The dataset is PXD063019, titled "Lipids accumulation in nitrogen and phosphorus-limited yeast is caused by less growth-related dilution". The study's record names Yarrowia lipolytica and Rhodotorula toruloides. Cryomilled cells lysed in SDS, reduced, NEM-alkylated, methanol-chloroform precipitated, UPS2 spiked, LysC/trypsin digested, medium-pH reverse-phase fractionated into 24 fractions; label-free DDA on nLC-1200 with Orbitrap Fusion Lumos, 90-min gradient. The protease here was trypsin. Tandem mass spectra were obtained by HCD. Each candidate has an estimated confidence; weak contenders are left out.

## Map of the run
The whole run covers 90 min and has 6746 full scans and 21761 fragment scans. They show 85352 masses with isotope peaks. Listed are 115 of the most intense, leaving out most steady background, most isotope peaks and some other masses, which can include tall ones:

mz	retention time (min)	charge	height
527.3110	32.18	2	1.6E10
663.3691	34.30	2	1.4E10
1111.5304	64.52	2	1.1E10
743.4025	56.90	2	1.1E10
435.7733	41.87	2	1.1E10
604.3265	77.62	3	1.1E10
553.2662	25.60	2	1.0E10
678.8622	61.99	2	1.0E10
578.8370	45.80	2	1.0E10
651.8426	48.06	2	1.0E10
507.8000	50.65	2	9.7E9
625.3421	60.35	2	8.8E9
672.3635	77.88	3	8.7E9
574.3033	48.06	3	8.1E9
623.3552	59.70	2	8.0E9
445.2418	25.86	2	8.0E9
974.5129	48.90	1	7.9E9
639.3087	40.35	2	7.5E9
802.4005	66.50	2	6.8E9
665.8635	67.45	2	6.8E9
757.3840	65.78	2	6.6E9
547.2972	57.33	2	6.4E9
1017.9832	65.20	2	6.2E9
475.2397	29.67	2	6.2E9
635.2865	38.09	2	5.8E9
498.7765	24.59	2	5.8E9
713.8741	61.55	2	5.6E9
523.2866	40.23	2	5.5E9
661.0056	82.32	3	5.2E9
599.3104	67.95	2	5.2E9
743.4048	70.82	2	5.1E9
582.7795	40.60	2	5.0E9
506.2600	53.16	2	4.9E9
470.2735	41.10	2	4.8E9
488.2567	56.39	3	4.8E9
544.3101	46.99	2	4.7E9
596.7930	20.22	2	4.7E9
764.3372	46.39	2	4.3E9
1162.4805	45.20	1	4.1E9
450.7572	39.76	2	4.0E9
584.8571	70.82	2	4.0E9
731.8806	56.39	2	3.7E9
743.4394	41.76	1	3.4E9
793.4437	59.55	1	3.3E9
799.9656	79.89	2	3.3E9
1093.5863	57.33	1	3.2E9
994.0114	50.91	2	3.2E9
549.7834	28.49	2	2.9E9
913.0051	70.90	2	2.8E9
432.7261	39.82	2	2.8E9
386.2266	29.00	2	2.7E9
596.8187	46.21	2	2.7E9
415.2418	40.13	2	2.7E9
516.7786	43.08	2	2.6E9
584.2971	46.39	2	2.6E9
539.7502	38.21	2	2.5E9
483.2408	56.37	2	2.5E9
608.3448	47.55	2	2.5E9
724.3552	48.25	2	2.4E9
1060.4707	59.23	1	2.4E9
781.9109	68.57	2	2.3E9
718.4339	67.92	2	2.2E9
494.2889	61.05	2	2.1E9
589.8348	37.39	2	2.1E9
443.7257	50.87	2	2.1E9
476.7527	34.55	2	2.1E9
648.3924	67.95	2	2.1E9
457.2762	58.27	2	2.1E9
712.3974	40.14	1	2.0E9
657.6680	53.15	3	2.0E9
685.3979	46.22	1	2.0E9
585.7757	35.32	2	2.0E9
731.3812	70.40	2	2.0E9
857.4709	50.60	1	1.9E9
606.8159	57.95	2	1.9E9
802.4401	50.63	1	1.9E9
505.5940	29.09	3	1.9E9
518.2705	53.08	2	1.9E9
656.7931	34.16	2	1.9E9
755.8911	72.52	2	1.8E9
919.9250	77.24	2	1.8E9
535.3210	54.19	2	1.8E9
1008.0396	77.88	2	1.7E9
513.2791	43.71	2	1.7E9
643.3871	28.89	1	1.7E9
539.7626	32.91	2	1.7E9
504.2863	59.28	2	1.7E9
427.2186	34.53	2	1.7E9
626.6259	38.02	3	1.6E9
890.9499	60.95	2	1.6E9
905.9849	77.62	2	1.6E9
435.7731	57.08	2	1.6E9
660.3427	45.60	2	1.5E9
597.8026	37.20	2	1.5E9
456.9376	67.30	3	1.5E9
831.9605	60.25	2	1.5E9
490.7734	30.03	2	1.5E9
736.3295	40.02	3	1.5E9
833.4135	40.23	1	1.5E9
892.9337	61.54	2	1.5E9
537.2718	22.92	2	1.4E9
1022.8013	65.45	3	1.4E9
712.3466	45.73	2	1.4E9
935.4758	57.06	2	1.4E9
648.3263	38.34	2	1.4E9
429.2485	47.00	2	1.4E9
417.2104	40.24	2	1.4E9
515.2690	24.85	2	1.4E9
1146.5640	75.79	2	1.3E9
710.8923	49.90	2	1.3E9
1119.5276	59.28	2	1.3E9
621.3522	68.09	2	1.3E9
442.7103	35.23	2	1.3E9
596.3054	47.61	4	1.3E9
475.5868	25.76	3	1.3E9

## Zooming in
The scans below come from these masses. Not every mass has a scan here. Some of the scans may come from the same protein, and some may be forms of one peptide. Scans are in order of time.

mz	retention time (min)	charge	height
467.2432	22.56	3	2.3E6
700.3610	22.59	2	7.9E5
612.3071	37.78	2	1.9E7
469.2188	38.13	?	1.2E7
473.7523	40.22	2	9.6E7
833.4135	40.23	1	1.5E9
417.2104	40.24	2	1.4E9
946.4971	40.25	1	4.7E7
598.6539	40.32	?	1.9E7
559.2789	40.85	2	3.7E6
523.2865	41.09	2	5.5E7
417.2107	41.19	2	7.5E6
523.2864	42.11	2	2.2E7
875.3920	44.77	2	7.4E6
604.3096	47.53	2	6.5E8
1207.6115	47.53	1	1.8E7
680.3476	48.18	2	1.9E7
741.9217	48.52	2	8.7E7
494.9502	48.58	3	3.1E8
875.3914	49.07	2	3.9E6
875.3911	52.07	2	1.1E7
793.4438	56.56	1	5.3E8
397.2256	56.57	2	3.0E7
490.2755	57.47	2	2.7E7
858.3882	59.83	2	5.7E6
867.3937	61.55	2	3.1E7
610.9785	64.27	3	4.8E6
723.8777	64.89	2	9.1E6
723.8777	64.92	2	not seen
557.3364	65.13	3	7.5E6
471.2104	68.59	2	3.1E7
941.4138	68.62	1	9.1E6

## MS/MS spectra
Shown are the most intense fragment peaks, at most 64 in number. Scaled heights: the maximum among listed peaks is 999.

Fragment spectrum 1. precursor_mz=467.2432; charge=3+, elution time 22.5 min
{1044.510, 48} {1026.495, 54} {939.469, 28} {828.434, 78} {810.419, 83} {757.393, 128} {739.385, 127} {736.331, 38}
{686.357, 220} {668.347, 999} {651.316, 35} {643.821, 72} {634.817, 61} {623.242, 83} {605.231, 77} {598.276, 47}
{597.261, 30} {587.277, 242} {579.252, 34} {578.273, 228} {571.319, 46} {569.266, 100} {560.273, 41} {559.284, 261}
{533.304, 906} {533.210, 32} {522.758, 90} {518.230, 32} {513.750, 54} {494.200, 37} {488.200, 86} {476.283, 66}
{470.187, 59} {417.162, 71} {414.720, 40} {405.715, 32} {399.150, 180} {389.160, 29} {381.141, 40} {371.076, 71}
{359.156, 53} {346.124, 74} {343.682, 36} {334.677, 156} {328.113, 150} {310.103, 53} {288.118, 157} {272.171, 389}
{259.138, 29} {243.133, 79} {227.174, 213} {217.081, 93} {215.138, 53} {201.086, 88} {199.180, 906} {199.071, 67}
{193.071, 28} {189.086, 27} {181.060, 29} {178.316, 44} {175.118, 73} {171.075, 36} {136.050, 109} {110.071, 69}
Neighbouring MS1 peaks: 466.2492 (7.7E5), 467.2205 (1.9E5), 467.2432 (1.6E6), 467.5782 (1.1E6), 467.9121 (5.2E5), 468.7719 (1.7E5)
Putative IDs:
#1 IIESEAAH[Oxidation]GTVTR (confidence 90%)
Explained peaks: {"immonium H": 110.071, "y1": 175.118, "internal-ES-CO": 189.086, "internal-ES-H2O": 199.071, "a2": 199.180, "internal-EA": 201.086, "internal-IE-CO": 215.138, "internal-ES": 217.081, "b2": 227.174, "internal-IE": 243.133, "y2-NH3": 259.138, "internal-SEA": 288.118, "internal-ESE-H2O": 328.113, "y6-H2O(2+)": 334.677, "y6(2+)": 343.682, "internal-ESE": 346.124, "internal-SEAA": 359.156, "y8-H2O(2+)": 405.715, "y8(2+)": 414.720, "internal-ESEA": 417.162, "y4": 476.283, "y10-H2O(2+)": 513.750, "y10(2+)": 522.758, "y5": 533.304, "y11-H2O(2+)": 578.273, "y11(2+)": 587.277, "y12-H2O(2+)": 634.817, "y12(2+)": 643.821, "y6-H2O": 668.347, "y6": 686.357, "y7-H2O": 739.385, "y7": 757.393, "y8-H2O": 810.419, "y8": 828.434, "y9-H2O": 939.469, "y10-H2O": 1026.495, "y10": 1044.510}

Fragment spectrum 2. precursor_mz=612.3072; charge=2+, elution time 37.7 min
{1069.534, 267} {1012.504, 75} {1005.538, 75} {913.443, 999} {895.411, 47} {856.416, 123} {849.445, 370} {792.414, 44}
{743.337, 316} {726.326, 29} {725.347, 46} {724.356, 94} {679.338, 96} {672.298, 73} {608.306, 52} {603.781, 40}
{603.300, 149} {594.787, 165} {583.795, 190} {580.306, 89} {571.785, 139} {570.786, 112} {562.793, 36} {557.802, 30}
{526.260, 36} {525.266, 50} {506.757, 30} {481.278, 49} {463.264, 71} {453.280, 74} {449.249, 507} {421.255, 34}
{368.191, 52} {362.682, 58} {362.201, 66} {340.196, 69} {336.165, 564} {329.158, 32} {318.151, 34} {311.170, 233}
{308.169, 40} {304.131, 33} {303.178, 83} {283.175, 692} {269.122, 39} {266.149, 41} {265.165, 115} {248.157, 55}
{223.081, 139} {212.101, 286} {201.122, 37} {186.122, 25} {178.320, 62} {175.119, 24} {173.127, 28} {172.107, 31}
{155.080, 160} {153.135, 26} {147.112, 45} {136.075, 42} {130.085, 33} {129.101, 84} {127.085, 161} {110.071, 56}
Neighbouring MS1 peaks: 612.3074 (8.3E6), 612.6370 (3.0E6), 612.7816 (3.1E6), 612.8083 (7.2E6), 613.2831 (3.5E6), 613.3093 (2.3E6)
Putative IDs:
#1 GPGVGLAM[Oxidation]YNTK (confidence 99%)
Explained peaks: {"a2": 127.085, "y1-H2O": 129.101, "y1-NH3": 130.085, "immonium Y": 136.075, "y1": 147.112, "b2": 155.080, "b3": 212.101, "y2": 248.157, "a4": 283.175, "b4": 311.170, "a5": 340.196, "y3": 362.201, "b5": 368.191, "a6": 453.280, "b6-H2O": 463.264, "b6": 481.278, "y9(2+)": 506.757, "y4": 525.266, "y10-H2O(2+)": 526.260, "parent-CH4SO(2+)": 580.306, "y11(2+)": 583.795, "parent-H2O(2+)": 603.300, "parent-NH3(2+)": 603.781, "y5": 672.298, "y6-CH4SO": 679.338, "y6": 743.337, "y8-CH4SO": 849.445, "y7": 856.416, "y8": 913.443, "y9": 1012.504, "y10": 1069.534}

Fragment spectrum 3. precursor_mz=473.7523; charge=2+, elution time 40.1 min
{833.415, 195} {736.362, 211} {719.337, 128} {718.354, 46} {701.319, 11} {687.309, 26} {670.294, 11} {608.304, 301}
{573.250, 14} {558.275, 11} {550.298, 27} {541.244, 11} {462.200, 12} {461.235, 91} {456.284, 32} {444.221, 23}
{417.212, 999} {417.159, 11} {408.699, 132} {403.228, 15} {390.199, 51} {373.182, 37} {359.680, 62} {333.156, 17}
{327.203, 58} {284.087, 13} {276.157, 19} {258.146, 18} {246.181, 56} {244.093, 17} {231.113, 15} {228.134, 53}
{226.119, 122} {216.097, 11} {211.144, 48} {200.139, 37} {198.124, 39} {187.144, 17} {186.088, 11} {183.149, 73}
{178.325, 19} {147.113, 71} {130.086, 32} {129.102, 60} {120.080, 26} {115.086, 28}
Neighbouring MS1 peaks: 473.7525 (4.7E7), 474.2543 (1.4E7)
Putative IDs:
#1 LPQFANEK (confidence 99%)
Explained peaks: {"immonium F": 120.080, "y1-H2O": 129.102, "y1-NH3": 130.086, "y1": 147.113, "a2": 183.149, "internal-AN": 186.088, "internal-PQ-CO": 198.124, "b2": 211.144, "internal-NE-CO": 216.097, "internal-PQ": 226.119, "internal-NE": 244.093, "y2-H2O": 258.146, "y2": 276.157, "internal-FAN": 333.156, "y6-H2O(2+)": 359.680, "y3": 390.199, "y7-NH3(2+)": 408.699, "y7(2+)": 417.212, "internal-PQFA": 444.221, "y4": 461.235, "internal-FANE": 462.200, "y5": 608.304, "internal-PQFANE": 687.309, "y6-H2O": 718.354, "y6-NH3": 719.337, "y6": 736.362, "y7": 833.415}

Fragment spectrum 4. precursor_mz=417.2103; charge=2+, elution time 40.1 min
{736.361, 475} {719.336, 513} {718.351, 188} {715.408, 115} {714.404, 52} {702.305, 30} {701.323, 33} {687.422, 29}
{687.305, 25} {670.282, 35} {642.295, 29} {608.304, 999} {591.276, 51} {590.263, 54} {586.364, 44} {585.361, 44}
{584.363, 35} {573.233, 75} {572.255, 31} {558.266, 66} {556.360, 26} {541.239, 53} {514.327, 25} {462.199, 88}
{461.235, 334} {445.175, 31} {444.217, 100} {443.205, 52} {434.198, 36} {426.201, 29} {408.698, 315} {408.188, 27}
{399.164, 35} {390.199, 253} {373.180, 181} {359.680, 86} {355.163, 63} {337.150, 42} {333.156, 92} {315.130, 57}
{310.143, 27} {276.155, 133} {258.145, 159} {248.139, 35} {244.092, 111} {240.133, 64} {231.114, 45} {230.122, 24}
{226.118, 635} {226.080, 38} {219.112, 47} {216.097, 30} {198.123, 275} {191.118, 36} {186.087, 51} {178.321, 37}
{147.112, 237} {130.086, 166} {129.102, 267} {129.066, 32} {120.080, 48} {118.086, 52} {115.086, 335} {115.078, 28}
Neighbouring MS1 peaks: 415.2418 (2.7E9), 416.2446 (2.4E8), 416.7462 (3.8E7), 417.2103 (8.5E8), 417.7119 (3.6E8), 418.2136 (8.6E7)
Compared with scan 3, the neutral mass is about 113.08 Da lighter. The two peak together, so the shorter may have broken off the longer in the ion source. Recurring here: that scan's y1, y2, y3, y4, y5 and y6.
Putative IDs:
#1 PQFANEK (confidence 99%)
Explained peaks: {"immonium F": 120.080, "y1-H2O": 129.102, "y1-NH3": 130.086, "y1": 147.112, "internal-AN": 186.087, "internal-FA-CO": 191.118, "a2": 198.123, "internal-NE-CO": 216.097, "internal-FA": 219.112, "internal-NE-H2O": 226.080, "b2": 226.118, "internal-NE": 244.092, "y2-H2O": 258.145, "y2": 276.155, "internal-ANE": 315.130, "internal-FAN": 333.156, "y6-H2O(2+)": 359.680, "y3": 390.199, "parent-NH3(2+)": 408.698, "y4": 461.235, "internal-FANE": 462.199, "b5-NH3": 541.239, "b5": 558.266, "y5-NH3": 591.276, "y5": 608.304, "b6-NH3": 670.282, "b6": 687.305, "y6-H2O": 718.351, "y6-NH3": 719.336, "y6": 736.361}

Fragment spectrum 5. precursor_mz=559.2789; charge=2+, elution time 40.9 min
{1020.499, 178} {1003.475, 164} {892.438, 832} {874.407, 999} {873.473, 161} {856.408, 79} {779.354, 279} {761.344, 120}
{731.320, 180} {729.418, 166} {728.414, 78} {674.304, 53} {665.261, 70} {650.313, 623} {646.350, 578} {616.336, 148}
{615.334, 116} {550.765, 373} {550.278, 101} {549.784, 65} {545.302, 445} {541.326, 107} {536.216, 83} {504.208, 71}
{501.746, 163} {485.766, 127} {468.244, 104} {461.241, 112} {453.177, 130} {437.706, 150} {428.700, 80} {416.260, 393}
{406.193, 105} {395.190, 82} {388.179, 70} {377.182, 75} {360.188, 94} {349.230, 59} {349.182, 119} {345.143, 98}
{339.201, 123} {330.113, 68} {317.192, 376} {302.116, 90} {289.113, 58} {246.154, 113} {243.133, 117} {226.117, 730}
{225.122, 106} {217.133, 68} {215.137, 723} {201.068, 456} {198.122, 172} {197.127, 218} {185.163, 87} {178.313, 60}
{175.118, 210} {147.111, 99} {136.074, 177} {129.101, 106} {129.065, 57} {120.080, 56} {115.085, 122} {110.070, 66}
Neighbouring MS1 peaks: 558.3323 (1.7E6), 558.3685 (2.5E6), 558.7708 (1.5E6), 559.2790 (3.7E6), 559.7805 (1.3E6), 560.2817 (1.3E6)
Putative IDs:
#1 PQIEPFSGDK (confidence 99%)
Explained peaks: {"immonium F": 120.080, "y1-H2O": 129.101, "y1": 147.111, "a2": 198.122, "b2": 226.117, "b3": 339.201, "y4-H2O": 388.179, "y4": 406.193, "b4": 468.244, "y9-H2O(2+)": 501.746, "internal-PFSGD": 504.208, "parent-H2O(2+)": 550.278, "parent-NH3(2+)": 550.765, "y6": 650.313, "y7-H2O": 761.344, "y7": 779.354, "b8": 856.408, "y8": 892.438, "y9-NH3": 1003.475, "y9": 1020.499}

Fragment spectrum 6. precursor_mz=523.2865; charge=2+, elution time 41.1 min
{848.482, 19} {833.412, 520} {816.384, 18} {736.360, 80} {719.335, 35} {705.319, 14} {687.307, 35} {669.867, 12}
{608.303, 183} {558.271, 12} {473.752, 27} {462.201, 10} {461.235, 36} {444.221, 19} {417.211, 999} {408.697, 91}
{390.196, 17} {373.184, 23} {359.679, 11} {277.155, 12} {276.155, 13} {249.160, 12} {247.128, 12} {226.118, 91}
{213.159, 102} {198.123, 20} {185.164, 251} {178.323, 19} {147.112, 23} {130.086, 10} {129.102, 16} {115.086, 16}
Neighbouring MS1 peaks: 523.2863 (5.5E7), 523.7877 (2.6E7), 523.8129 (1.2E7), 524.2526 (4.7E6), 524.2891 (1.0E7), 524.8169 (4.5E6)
Against scan 3, this peptide measures about 99.07 Da heavier. The peaks in common include that scan's y1, y2, y3, y4, y5, y6, y7 and y7(2+).
Putative IDs:
#1 VLPQFANEK (confidence 99%)
Explained peaks: {"y1-H2O": 129.102, "y1-NH3": 130.086, "y1": 147.112, "a2": 185.164, "internal-PQ-CO": 198.123, "b2": 213.159, "internal-PQ": 226.118, "y2": 276.155, "y6-H2O(2+)": 359.679, "internal-PQF": 373.184, "y3": 390.196, "y7-NH3(2+)": 408.697, "y7(2+)": 417.211, "internal-PQFA": 444.221, "y4": 461.235, "y8(2+)": 473.752, "y5": 608.303, "internal-PQFANE": 687.307, "y6-NH3": 719.335, "y6": 736.360, "y7-NH3": 816.384, "y7": 833.412}

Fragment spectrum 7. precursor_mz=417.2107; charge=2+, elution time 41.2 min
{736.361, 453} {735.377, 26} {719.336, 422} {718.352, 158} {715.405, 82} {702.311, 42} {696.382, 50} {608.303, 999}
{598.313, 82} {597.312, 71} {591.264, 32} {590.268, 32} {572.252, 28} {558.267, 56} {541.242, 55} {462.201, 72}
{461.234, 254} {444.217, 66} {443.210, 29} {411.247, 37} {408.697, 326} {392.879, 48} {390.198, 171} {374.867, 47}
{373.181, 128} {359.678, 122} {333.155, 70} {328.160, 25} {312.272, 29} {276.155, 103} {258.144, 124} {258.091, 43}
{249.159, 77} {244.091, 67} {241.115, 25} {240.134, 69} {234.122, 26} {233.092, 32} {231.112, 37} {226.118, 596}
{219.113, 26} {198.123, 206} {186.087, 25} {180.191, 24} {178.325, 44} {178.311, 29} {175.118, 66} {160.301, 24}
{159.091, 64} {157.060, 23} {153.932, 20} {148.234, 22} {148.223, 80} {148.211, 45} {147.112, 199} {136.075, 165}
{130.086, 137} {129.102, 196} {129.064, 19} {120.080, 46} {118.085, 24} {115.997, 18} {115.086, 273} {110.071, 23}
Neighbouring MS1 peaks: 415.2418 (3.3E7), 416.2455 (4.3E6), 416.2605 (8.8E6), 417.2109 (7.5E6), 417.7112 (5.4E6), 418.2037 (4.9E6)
The same precursor as scan 4. Recurring here: that scan's b2, b5, y1, y2, y3, y4, y5 and y6.
Putative IDs:
#1 PQFANEK (confidence 99%)
Explained peaks: {"immonium F": 120.080, "y1-H2O": 129.102, "y1-NH3": 130.086, "y1": 147.112, "internal-AN": 186.087, "a2": 198.123, "internal-FA": 219.113, "b2": 226.118, "internal-NE": 244.091, "y2-H2O": 258.144, "y2": 276.155, "internal-FAN": 333.155, "y6-H2O(2+)": 359.678, "b3": 373.181, "y3": 390.198, "parent-NH3(2+)": 408.697, "b4": 444.217, "y4": 461.234, "internal-FANE": 462.201, "b5-NH3": 541.242, "b5": 558.267, "y5": 608.303, "y6-H2O": 718.352, "y6-NH3": 719.336, "y6": 736.361}

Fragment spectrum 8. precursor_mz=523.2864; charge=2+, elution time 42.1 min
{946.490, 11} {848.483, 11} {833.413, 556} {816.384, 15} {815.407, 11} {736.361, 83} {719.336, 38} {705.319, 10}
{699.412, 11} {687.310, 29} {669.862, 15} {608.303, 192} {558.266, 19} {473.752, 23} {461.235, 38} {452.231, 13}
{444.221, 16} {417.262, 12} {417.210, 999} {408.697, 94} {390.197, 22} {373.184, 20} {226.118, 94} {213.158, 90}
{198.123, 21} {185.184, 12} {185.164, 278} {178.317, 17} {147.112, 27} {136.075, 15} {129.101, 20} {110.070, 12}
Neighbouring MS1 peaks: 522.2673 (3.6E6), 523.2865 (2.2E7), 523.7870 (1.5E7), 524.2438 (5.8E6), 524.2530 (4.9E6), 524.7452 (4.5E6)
The same precursor as scan 6. The peaks in common include scan 6's y1, y3, y4, y5, y6, y7, y7(2+) and y8(2+).
Putative IDs:
#1 VLPQFANEK (confidence 99%)
Explained peaks: {"y1-H2O": 129.101, "y1": 147.112, "a2": 185.164, "internal-PQ-CO": 198.123, "b2": 213.158, "internal-PQ": 226.118, "internal-PQF": 373.184, "y3": 390.197, "y7-NH3(2+)": 408.697, "y7(2+)": 417.210, "internal-PQFA": 444.221, "y4": 461.235, "y8(2+)": 473.752, "internal-PQFAN": 558.266, "y5": 608.303, "internal-PQFANE": 687.310, "y6-NH3": 719.336, "y6": 736.361, "y7-H2O": 815.407, "y7-NH3": 816.384, "y7": 833.413, "y8": 946.490}

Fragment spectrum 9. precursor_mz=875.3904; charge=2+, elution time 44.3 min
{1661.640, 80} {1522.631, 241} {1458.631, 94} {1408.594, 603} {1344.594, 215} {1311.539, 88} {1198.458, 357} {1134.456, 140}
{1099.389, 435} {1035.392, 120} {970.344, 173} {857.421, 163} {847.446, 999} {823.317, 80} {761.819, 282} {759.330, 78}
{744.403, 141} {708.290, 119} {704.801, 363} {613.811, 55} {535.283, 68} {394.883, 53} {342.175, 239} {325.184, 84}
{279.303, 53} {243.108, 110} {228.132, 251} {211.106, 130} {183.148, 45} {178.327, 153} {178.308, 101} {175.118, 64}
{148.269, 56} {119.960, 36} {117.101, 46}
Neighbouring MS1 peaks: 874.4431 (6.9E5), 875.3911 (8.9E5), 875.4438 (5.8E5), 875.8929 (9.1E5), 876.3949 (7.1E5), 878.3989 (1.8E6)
Putative IDs:
#1 VQNPIVEM[Oxidation]DGDEMTR (confidence 99%)
Explained peaks: {"y1": 175.118, "b2-NH3": 211.106, "b2": 228.132, "internal-QN": 243.108, "internal-NPI": 325.184, "b3": 342.175, "b5-NH3": 535.283, "y12(2+)": 704.801, "y6": 708.290, "y13(2+)": 761.819, "y7": 823.317, "y8": 970.344, "y9-CH4SO": 1035.392, "y9": 1099.389, "y10-CH4SO": 1134.456, "y10": 1198.458, "y11": 1311.539, "y12-CH4SO": 1344.594, "y12": 1408.594, "y13-CH4SO": 1458.631, "y13": 1522.631}

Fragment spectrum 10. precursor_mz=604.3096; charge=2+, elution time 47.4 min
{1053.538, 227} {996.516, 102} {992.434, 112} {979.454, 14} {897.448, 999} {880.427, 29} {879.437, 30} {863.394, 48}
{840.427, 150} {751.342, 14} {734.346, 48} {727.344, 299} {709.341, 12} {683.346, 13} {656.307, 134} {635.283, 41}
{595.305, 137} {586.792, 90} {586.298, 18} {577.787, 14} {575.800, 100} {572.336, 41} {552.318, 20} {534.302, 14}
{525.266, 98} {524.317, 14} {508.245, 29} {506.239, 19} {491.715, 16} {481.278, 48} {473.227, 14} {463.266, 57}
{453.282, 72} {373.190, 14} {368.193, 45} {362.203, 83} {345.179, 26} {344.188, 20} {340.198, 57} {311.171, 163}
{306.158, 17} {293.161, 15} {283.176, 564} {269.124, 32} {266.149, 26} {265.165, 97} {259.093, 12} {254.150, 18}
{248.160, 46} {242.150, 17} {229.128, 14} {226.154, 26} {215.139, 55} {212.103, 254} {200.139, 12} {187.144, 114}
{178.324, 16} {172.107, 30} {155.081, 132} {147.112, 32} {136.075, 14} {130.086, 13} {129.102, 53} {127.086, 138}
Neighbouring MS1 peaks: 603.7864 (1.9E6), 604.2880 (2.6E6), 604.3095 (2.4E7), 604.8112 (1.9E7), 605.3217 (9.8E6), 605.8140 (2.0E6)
Relative to scan 2, the neutral mass is about 16.00 Da lighter. The peaks in common include scan 2's b3, b4, b5, b6, y1, y2, y3 and y4. Moved by the same mass: scan 2's y5 to 656.307, y6 to 727.344, y7 to 840.427, y8 to 897.448, y9 to 996.516.
Putative IDs:
#1 GPGVGLAMYNTK (confidence 99%)
Explained peaks: {"a2": 127.086, "y1-H2O": 129.102, "y1-NH3": 130.086, "immonium Y": 136.075, "y1": 147.112, "b2": 155.081, "b3": 212.103, "internal-GLA": 242.150, "y2": 248.160, "internal-PGV": 254.150, "a4": 283.176, "b4-H2O": 293.161, "b4": 311.171, "a5": 340.198, "y3-NH3": 345.179, "y3": 362.203, "b5": 368.193, "internal-GLAM": 373.190, "a6": 453.282, "b6-H2O": 463.266, "b6": 481.278, "y4-NH3": 508.245, "a7": 524.317, "y4": 525.266, "b7-H2O": 534.302, "b7": 552.318, "y11(2+)": 575.800, "parent-H2O(2+)": 595.305, "y5": 656.307, "y6": 727.344, "y7": 840.427, "y8-H2O": 879.437, "y8-NH3": 880.427, "y8": 897.448, "y9": 996.516, "y10": 1053.538}

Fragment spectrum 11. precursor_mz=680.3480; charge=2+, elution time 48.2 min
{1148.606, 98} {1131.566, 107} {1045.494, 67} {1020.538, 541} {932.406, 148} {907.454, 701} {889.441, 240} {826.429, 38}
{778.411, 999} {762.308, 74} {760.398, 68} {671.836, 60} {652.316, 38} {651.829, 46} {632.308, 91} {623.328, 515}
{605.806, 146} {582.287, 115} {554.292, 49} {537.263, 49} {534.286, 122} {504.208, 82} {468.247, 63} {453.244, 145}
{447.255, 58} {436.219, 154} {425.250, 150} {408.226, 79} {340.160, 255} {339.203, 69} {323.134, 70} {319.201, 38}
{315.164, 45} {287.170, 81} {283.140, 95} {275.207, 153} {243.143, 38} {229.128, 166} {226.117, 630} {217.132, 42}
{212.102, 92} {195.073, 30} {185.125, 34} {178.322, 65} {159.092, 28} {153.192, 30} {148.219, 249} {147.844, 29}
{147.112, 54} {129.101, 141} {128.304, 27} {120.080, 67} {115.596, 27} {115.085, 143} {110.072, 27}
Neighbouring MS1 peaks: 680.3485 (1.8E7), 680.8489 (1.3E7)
Putative IDs:
#1 GGPQIEPFSGDKK (confidence 99%)
Explained peaks: {"immonium F": 120.080, "y1-H2O": 129.101, "y1": 147.112, "b3": 212.102, "internal-PQ": 226.117, "y2": 275.207, "internal-GPQ": 283.140, "b4-NH3": 323.134, "internal-PQI": 339.203, "b4": 340.160, "a5": 425.250, "b5-NH3": 436.219, "y4": 447.255, "b5": 453.244, "internal-PQIE": 468.247, "internal-PFSGD": 504.208, "y5": 534.286, "a6": 554.292, "b6": 582.287, "y11(2+)": 623.328, "y12(2+)": 651.829, "parent-NH3(2+)": 671.836, "y7-H2O": 760.398, "y7": 778.411, "y8-H2O": 889.441, "y8": 907.454, "y9": 1020.538, "y10-NH3": 1131.566, "y10": 1148.606}

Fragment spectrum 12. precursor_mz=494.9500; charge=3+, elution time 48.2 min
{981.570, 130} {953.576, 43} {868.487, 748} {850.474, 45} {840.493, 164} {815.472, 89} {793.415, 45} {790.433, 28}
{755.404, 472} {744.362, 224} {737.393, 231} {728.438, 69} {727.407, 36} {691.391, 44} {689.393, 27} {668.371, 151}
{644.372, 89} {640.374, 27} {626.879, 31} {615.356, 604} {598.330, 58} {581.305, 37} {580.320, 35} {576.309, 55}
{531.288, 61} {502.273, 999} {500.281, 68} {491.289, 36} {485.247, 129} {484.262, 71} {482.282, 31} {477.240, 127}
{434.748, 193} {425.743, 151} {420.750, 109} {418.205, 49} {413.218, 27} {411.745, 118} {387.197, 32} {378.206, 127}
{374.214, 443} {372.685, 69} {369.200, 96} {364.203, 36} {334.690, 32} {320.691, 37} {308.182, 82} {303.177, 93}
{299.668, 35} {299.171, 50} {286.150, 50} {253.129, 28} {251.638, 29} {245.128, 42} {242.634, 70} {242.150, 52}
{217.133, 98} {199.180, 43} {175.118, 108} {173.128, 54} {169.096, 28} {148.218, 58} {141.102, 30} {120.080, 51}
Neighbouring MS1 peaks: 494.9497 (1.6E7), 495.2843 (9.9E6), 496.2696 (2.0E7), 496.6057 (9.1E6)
Putative IDs:
#1 TERLPASLLQAQR (confidence 99%)
Explained peaks: {"internal-PA-CO": 141.102, "internal-PA": 169.096, "y1": 175.118, "internal-LQ": 242.150, "y4(2+)": 251.638, "y2-NH3": 286.150, "b5(2+)": 299.171, "y5-NH3(2+)": 299.668, "y2": 303.177, "y5(2+)": 308.182, "b6(2+)": 334.690, "b7-H2O(2+)": 369.200, "y3": 374.214, "b7(2+)": 378.206, "b3": 387.197, "b8-H2O(2+)": 425.743, "b8(2+)": 434.748, "b9-H2O(2+)": 482.282, "y4-H2O": 484.262, "y4-NH3": 485.247, "b9(2+)": 491.289, "b4": 500.281, "y4": 502.273, "y5-NH3": 598.330, "y5": 615.356, "y11(2+)": 626.879, "a6": 640.374, "b6": 668.371, "y12(2+)": 691.391, "a7": 727.407, "y6": 728.438, "b7-H2O": 737.393, "b7": 755.404, "y7": 815.472, "a8": 840.493, "b8-H2O": 850.474, "b8": 868.487, "a9": 953.576, "b9": 981.570}

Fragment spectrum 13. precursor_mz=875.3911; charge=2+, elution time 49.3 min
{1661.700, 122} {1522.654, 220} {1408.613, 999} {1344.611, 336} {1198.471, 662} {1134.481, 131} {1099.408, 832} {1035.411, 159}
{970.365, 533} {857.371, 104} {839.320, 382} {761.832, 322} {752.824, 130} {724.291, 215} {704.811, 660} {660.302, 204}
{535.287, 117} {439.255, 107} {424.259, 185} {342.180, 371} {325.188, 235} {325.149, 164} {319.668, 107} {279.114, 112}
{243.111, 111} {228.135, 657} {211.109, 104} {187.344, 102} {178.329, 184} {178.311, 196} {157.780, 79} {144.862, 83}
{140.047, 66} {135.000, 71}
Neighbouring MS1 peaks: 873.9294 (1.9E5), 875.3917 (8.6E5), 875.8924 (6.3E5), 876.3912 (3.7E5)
Same precursor as scan 9, but 5 min later. A modification may sit on another residue here, which would move the fragments between the two sites. Shared peaks include scan 9's b3, y8, y9, y10, y12, y12(2+), y13 and y13(2+).
Putative IDs:
#1 VQNPIVEMDGDEM[Oxidation]TR (confidence 99%)
Explained peaks: {"b2-NH3": 211.109, "b2": 228.135, "internal-QN": 243.111, "b3-NH3": 325.149, "internal-NPI": 325.188, "b3": 342.180, "internal-NPIV": 424.259, "internal-PIVE": 439.255, "b5-NH3": 535.287, "y6-CH4SO": 660.302, "y12(2+)": 704.811, "y6": 724.291, "y13-H2O(2+)": 752.824, "y13(2+)": 761.832, "y7": 839.320, "y8": 970.365, "y9-CH4SO": 1035.411, "y9": 1099.408, "y10-CH4SO": 1134.481, "y10": 1198.471, "y12-CH4SO": 1344.611, "y12": 1408.613, "y13": 1522.654}

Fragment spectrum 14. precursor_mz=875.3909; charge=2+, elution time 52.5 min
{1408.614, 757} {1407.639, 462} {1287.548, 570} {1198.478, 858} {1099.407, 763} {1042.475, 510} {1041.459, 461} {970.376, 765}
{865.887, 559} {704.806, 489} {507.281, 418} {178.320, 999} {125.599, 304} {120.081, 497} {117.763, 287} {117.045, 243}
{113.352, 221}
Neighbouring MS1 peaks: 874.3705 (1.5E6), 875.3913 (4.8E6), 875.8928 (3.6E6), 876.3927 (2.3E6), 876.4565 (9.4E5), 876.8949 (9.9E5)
Putative IDs:
#1 VQNPIVEM[Oxidation]DGDEMTR (confidence 45%)
#2 VQNPIVEMDGDEM[Oxidation]TR (confidence 40%)
Localization is not certain.
Explained peaks for the first candidate: {"y12(2+)": 704.806, "y8": 970.376, "b9": 1042.475, "y9": 1099.407, "y10": 1198.478, "y12": 1408.614}

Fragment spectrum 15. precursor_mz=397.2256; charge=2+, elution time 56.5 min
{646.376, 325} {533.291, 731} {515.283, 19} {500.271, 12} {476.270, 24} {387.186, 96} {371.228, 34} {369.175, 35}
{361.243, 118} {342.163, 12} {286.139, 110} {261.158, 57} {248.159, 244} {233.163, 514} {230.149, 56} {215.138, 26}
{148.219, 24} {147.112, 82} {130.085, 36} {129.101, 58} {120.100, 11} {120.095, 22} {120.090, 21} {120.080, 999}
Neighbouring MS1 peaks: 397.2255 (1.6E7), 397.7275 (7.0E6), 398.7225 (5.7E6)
Putative IDs:
#1 FLGDITK (confidence 99%)
Explained peaks: {"immonium F": 120.080, "y1-H2O": 129.101, "y1-NH3": 130.085, "y1": 147.112, "internal-IT": 215.138, "y2-H2O": 230.149, "a2": 233.163, "y2": 248.159, "b2": 261.158, "internal-LGD": 286.139, "y3": 361.243, "internal-GDIT": 387.186, "y4": 476.270, "y5-H2O": 515.283, "y5": 533.291, "y6": 646.376}

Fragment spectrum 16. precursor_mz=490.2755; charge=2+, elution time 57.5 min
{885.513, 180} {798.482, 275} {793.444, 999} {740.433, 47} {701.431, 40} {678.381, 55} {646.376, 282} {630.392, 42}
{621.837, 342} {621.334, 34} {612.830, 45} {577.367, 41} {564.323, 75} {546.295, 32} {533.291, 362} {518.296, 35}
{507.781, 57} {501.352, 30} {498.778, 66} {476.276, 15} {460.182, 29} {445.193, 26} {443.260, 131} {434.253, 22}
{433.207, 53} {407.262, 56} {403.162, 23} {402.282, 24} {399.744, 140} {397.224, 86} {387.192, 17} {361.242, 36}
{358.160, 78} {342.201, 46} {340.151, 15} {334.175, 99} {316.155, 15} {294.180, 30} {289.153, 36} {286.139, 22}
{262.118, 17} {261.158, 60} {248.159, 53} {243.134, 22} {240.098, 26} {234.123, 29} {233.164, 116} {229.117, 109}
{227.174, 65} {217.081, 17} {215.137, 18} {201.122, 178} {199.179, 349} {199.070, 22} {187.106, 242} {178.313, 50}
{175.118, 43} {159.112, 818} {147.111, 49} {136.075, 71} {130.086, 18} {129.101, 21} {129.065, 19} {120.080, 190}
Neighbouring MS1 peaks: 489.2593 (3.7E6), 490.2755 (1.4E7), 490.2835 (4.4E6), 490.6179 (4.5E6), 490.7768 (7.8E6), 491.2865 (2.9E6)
Relative to scan 15, the neutral mass is about 186.10 Da heavier. Shared peaks include that scan's y1, y2, y3, y4, y5 and y6.
Putative IDs:
#1 SVFLGDITK (confidence 99%)
Explained peaks: {"immonium F": 120.080, "y1-H2O": 129.101, "y1-NH3": 130.086, "y1": 147.111, "a2": 159.112, "b2": 187.106, "internal-DI-CO": 201.122, "internal-IT": 215.137, "internal-DI": 229.117, "internal-FL-CO": 233.164, "y2": 248.159, "internal-FL": 261.158, "internal-LGD": 286.139, "b3": 334.175, "y3": 361.242, "y7(2+)": 397.224, "internal-FLGD": 433.207, "y4": 476.276, "y5": 533.291, "y6": 646.376, "y7": 793.444}

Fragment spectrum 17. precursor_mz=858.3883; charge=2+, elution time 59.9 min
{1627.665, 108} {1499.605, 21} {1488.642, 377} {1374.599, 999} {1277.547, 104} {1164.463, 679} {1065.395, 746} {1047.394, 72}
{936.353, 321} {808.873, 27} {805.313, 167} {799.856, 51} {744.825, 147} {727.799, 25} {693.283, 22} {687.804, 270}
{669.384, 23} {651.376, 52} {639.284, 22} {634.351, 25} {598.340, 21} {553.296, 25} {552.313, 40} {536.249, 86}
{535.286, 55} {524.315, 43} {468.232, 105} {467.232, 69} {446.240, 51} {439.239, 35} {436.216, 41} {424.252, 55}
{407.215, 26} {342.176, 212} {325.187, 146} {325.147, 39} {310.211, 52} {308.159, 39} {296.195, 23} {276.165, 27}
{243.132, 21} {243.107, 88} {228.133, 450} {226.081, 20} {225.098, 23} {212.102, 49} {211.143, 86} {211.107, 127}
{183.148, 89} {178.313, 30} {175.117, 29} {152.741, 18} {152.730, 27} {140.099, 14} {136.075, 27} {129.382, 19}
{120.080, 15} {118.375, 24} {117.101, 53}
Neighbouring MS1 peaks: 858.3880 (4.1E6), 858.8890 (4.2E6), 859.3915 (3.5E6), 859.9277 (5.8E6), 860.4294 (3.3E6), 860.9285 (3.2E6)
Putative IDs:
#1 VQNPIVEMD[Dehydrated]GDEMTR (confidence 45%)
#2 VQNPIVEMDGD[Dehydrated]EMTR (confidence 45%)
Localization is not certain.
Explained peaks for the first candidate: {"y1": 175.117, "internal-PI-CO": 183.148, "b2-NH3": 211.107, "internal-PI": 211.143, "internal-NP": 212.102, "b2": 228.133, "internal-QN": 243.107, "y2": 276.165, "internal-PIV": 310.211, "b3-NH3": 325.147, "internal-NPI": 325.187, "b3": 342.176, "internal-NPIV": 424.252, "a5": 524.315, "b5-NH3": 535.286, "y4": 536.249, "b5": 552.313, "b6-NH3": 634.351, "b6": 651.376, "y12(2+)": 687.804, "y13(2+)": 744.825, "y14-H2O(2+)": 799.856, "y7": 805.313, "y8": 936.353, "y9-H2O": 1047.394, "y9": 1065.395, "y10": 1164.463, "y11": 1277.547, "y12": 1374.599, "y13": 1488.642}

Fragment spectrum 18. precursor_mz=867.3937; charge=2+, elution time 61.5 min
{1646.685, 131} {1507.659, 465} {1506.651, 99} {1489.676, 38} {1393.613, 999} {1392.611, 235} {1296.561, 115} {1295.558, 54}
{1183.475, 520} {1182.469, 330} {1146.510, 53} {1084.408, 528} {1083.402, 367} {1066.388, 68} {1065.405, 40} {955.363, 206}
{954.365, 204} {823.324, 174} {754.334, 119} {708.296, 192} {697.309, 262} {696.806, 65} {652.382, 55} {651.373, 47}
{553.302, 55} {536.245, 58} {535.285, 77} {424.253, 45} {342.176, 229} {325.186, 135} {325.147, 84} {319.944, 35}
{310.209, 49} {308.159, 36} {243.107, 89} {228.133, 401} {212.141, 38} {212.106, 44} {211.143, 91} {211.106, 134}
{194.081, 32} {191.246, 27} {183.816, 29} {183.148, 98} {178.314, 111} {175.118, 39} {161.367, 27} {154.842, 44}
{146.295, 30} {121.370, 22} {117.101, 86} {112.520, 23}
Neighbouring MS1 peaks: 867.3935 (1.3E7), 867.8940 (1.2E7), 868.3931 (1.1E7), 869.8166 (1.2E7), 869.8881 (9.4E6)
Relative to scan 9, the neutral mass is about 15.99 Da lighter. The peaks in common include scan 9's b2, b3, y1, y6 and y7. Moved by the same mass: that scan's y8 to 954.365, y9 to 1083.402, y10 to 1182.469, y11 to 1295.558, y12 to 1392.611.
Putative IDs:
#1 VQNPIVEMDGDEMTR (confidence 99%)
Explained peaks: {"y1": 175.118, "b2-NH3": 211.106, "b2": 228.133, "internal-PIV": 310.209, "b3-NH3": 325.147, "internal-NPI": 325.186, "b3": 342.176, "internal-NPIV": 424.253, "b5-NH3": 535.285, "y4": 536.245, "b6": 651.373, "y12(2+)": 696.806, "y6": 708.296, "y7": 823.324, "y8": 954.365, "y8+i": 955.363, "y9-H2O": 1065.405, "y9-NH3": 1066.388, "y9": 1083.402, "y10": 1182.469, "y11": 1295.558, "y12": 1392.611, "y13": 1506.651}

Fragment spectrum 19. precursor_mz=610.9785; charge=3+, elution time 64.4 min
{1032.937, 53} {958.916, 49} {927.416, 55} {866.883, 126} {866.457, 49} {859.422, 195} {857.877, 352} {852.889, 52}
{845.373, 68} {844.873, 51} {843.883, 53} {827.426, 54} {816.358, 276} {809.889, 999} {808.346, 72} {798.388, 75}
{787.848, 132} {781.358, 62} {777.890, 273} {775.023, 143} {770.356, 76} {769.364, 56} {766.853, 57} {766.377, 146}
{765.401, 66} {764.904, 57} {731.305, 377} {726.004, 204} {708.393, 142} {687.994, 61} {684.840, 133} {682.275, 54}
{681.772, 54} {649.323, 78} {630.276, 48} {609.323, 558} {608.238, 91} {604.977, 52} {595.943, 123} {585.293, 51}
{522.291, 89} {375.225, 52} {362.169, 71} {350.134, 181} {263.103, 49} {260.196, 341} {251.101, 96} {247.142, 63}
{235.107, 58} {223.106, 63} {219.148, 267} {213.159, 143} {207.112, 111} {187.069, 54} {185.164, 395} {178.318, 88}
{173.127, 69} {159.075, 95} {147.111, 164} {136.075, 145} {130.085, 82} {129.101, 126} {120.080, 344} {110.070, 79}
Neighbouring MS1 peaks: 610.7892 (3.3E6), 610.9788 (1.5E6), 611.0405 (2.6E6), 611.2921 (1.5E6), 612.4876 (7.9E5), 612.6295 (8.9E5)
Putative IDs:
#1 IVSYAQGFM[Oxidation]LMREAAK (confidence 55%)
#2 IVSYAQGFMLM[Oxidation]REAAK (confidence 45%)
Localization is not certain.
Explained peaks for the first candidate: {"immonium F": 120.080, "y1-H2O": 129.101, "y1-NH3": 130.085, "immonium Y": 136.075, "y1": 147.111, "a2": 185.164, "b2": 213.159, "y10(2+)": 585.293, "parent-H2O(3+)": 604.977, "y11(2+)": 649.323, "y12(2+)": 684.840, "y13(2+)": 766.377, "y14-CH4SO(2+)": 777.890, "b14-H2O(2+)": 798.388, "y14(2+)": 809.889, "y15-CH4SO(2+)": 827.426, "y15(2+)": 859.422}

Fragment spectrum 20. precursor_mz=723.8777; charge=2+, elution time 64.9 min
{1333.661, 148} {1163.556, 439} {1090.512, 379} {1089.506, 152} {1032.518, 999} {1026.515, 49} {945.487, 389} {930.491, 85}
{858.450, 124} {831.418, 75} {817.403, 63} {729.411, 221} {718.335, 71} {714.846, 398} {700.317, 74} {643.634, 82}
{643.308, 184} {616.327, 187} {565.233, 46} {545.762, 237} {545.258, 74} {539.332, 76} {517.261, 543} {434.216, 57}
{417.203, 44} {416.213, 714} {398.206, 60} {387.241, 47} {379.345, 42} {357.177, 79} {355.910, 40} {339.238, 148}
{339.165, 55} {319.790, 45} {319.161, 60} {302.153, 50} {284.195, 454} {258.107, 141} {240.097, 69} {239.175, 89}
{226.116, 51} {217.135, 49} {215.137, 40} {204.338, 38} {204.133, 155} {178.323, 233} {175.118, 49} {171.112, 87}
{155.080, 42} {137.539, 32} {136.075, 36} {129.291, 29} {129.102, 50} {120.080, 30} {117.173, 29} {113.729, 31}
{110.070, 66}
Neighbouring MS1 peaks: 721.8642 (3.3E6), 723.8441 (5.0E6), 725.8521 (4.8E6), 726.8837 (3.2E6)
Putative IDs:
#1 LGLMSSELVTPDGK (confidence 99%)
Explained peaks: {"y1-H2O": 129.102, "b2": 171.112, "y2": 204.133, "b3": 284.195, "internal-GLM": 302.153, "y3": 319.161, "y4-H2O": 398.206, "y4": 416.213, "y5": 517.261, "y6": 616.327, "b7": 718.335, "y7": 729.411, "b8": 831.418, "y8": 858.450, "b9": 930.491, "y9": 945.487, "y10": 1032.518, "y11": 1163.556, "y13": 1333.661}

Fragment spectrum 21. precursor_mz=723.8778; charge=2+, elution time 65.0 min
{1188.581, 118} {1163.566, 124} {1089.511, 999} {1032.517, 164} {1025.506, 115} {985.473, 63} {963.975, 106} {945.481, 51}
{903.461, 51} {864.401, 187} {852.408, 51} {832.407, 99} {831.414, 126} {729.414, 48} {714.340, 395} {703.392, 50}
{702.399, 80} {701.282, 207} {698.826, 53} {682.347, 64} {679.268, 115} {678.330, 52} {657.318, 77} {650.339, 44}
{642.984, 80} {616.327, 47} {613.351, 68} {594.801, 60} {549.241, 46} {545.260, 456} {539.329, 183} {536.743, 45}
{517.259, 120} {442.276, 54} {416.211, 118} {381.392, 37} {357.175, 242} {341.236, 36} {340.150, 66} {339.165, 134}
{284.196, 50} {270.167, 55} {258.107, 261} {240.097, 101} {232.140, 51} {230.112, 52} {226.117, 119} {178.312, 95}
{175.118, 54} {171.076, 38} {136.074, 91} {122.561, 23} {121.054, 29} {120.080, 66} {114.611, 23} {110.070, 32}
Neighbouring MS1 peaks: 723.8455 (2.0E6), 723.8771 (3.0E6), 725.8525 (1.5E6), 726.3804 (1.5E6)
The same precursor as scan 20 and at about the same time. Recurring here: that scan's b8, y4, y5, y6, y7, y9, y10 and y11.
Putative IDs:
#1 LGLMSSELVTPDGK (confidence 90%)
Explained peaks: {"b3": 284.196, "y4": 416.211, "y5": 517.259, "y6": 616.327, "y7": 729.414, "b8": 831.414, "y9": 945.481, "y10": 1032.517, "y11": 1163.566}

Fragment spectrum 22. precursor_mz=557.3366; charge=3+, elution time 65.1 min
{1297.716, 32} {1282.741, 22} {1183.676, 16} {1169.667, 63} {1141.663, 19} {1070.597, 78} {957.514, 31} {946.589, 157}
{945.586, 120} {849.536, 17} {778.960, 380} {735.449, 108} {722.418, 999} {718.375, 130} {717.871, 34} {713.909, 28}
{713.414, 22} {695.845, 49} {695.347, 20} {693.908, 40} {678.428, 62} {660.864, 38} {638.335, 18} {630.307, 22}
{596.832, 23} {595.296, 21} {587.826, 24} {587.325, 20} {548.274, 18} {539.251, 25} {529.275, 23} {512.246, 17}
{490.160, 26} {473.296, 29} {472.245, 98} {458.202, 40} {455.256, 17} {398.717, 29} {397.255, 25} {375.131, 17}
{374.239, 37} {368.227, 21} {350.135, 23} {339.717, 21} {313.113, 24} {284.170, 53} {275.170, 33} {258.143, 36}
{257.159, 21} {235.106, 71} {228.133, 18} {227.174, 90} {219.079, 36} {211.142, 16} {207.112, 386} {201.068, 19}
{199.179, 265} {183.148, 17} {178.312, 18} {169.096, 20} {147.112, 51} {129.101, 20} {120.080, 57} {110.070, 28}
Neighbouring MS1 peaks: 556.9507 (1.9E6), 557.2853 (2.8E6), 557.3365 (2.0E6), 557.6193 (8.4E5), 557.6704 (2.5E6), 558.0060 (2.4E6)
Putative IDs:
#1 ILGGTVFREPIIVQK (confidence 99%)
Explained peaks: {"immonium F": 120.080, "y1-H2O": 129.101, "y1": 147.112, "internal-PI-CO": 183.148, "a2": 199.179, "internal-PI": 211.142, "b2": 227.174, "internal-VQ": 228.133, "y2-H2O": 257.159, "y2-NH3": 258.143, "y2": 275.170, "y3": 374.239, "y12(2+)": 693.908, "y13-H2O(2+)": 713.414, "y13-NH3(2+)": 713.909, "y13(2+)": 722.418, "y14(2+)": 778.960, "b10": 1070.597, "b11": 1183.676}

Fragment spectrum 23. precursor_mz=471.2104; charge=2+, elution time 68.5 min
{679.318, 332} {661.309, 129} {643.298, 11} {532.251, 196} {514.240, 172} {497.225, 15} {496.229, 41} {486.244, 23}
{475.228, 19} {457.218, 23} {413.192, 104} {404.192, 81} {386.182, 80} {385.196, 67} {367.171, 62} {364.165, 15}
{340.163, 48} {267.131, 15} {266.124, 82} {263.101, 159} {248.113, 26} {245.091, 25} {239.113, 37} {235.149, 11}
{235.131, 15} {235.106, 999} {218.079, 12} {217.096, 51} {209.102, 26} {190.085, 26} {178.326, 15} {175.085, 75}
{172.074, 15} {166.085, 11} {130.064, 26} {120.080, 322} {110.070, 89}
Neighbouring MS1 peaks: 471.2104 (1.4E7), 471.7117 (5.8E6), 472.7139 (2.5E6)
Putative IDs:
#1 DFFGAHTF (confidence 99%)
Explained peaks: {"immonium H": 110.070, "immonium F": 120.080, "y1": 166.085, "internal-AH": 209.102, "a2": 235.106, "internal-HT": 239.113, "b2-H2O": 245.091, "b2": 263.101, "internal-GAH": 266.124, "y2": 267.131, "y6(2+)": 340.163, "internal-GAHT": 367.171, "y3-H2O": 386.182, "y3": 404.192, "internal-FGAH": 413.192, "y4-H2O": 457.218, "y4": 475.228, "y5-H2O": 514.240, "y5": 532.251, "y6-H2O": 661.309, "y6": 679.318}

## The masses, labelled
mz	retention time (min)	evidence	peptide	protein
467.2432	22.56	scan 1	IIESEAAH[Oxidation]GTVTR	isocitrate dehydrogenase (NADP(+)) (A0A0K3CMN9)
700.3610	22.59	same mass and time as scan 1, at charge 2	IIESEAAH[Oxidation]GTVTR	isocitrate dehydrogenase (NADP(+)) (A0A0K3CMN9)
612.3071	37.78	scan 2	GPGVGLAM[Oxidation]YNTK	isocitrate dehydrogenase (NADP(+)) (A0A0K3CMN9)
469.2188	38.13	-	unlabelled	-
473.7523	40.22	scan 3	LPQFANEK	6-phosphogluconate dehydrogenase, decarboxylating (A0A2T0A6H7)
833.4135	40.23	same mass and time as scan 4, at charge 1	PQFANEK	6-phosphogluconate dehydrogenase, decarboxylating (A0A2T0A6H7)
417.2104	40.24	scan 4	PQFANEK	6-phosphogluconate dehydrogenase, decarboxylating (A0A2T0A6H7)
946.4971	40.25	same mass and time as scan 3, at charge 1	LPQFANEK	6-phosphogluconate dehydrogenase, decarboxylating (A0A2T0A6H7)
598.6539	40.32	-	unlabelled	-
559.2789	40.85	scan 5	PQIEPFSGDK	6-phosphogluconate dehydrogenase, decarboxylating (A0A2T0A6H7)
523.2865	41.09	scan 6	VLPQFANEK	6-phosphogluconate dehydrogenase, decarboxylating (A0A2T0A6H7)
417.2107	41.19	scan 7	PQFANEK	6-phosphogluconate dehydrogenase, decarboxylating (A0A2T0A6H7)
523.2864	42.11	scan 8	VLPQFANEK	6-phosphogluconate dehydrogenase, decarboxylating (A0A2T0A6H7)
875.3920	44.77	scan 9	VQNPIVEM[Oxidation]DGDEMTR	isocitrate dehydrogenase (NADP(+)) (A0A0K3CMN9)
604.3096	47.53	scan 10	GPGVGLAMYNTK	isocitrate dehydrogenase (NADP(+)) (A0A0K3CMN9)
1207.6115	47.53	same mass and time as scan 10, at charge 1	GPGVGLAMYNTK	isocitrate dehydrogenase (NADP(+)) (A0A0K3CMN9)
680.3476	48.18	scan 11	GGPQIEPFSGDKK	6-phosphogluconate dehydrogenase, decarboxylating (A0A2T0A6H7)
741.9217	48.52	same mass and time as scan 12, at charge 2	TERLPASLLQAQR	6-phosphogluconate dehydrogenase, decarboxylating (A0A2T0A6H7)
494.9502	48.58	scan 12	TERLPASLLQAQR	6-phosphogluconate dehydrogenase, decarboxylating (A0A2T0A6H7)
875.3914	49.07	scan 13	VQNPIVEMDGDEM[Oxidation]TR	isocitrate dehydrogenase (NADP(+)) (A0A0K3CMN9)
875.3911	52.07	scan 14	VQNPIVEM[Oxidation]DGDEMTR (site uncertain)	isocitrate dehydrogenase (NADP(+)) (A0A0K3CMN9)
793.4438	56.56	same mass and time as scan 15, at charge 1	FLGDITK	6-phosphogluconate dehydrogenase, decarboxylating (A0A2T0A6H7)
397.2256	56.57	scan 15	FLGDITK	6-phosphogluconate dehydrogenase, decarboxylating (A0A2T0A6H7)
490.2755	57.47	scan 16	SVFLGDITK	6-phosphogluconate dehydrogenase, decarboxylating (A0A2T0A6H7)
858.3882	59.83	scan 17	VQNPIVEMD[Dehydrated]GDEMTR (site uncertain)	isocitrate dehydrogenase (NADP(+)) (A0A0K3CMN9)
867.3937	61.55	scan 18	VQNPIVEMDGDEMTR	isocitrate dehydrogenase (NADP(+)) (A0A0K3CMN9)
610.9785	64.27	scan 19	IVSYAQGFM[Oxidation]LMREAAK (site uncertain)	6-phosphogluconate dehydrogenase, decarboxylating (A0A2T0A6H7)
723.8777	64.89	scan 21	LGLMSSELVTPDGK	isocitrate dehydrogenase (NADP(+)) (A0A0K3CMN9)
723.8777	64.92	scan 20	LGLMSSELVTPDGK	isocitrate dehydrogenase (NADP(+)) (A0A0K3CMN9)
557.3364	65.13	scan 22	ILGGTVFREPIIVQK	isocitrate dehydrogenase (NADP(+)) (A0A0K3CMN9)
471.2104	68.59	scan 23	DFFGAHTF	6-phosphogluconate dehydrogenase, decarboxylating (A0A2T0A6H7)
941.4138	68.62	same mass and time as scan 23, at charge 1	DFFGAHTF	6-phosphogluconate dehydrogenase, decarboxylating (A0A2T0A6H7)

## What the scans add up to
- Scans 1, 2, 9, 10, 13, 14, 17, 18, 20, 21 and 22: 5 peptides of isocitrate dehydrogenase (NADP(+)) (FGENESH: predicted gene_15.66, A0A0K3CMN9). These scans cover residues 112-126, 208-222, 281-292 and 394-420 of its 522 residues.
- Scans 3, 4, 5, 6, 7, 8, 11, 12, 15, 16, 19 and 23: 10 peptides of 6-phosphogluconate dehydrogenase, decarboxylating (AAT19DRAFT_15167, A0A2T0A6H7). These scans cover residues 306-318, 333-348, 371-379, 436-456 and 458-466 of its 491 residues.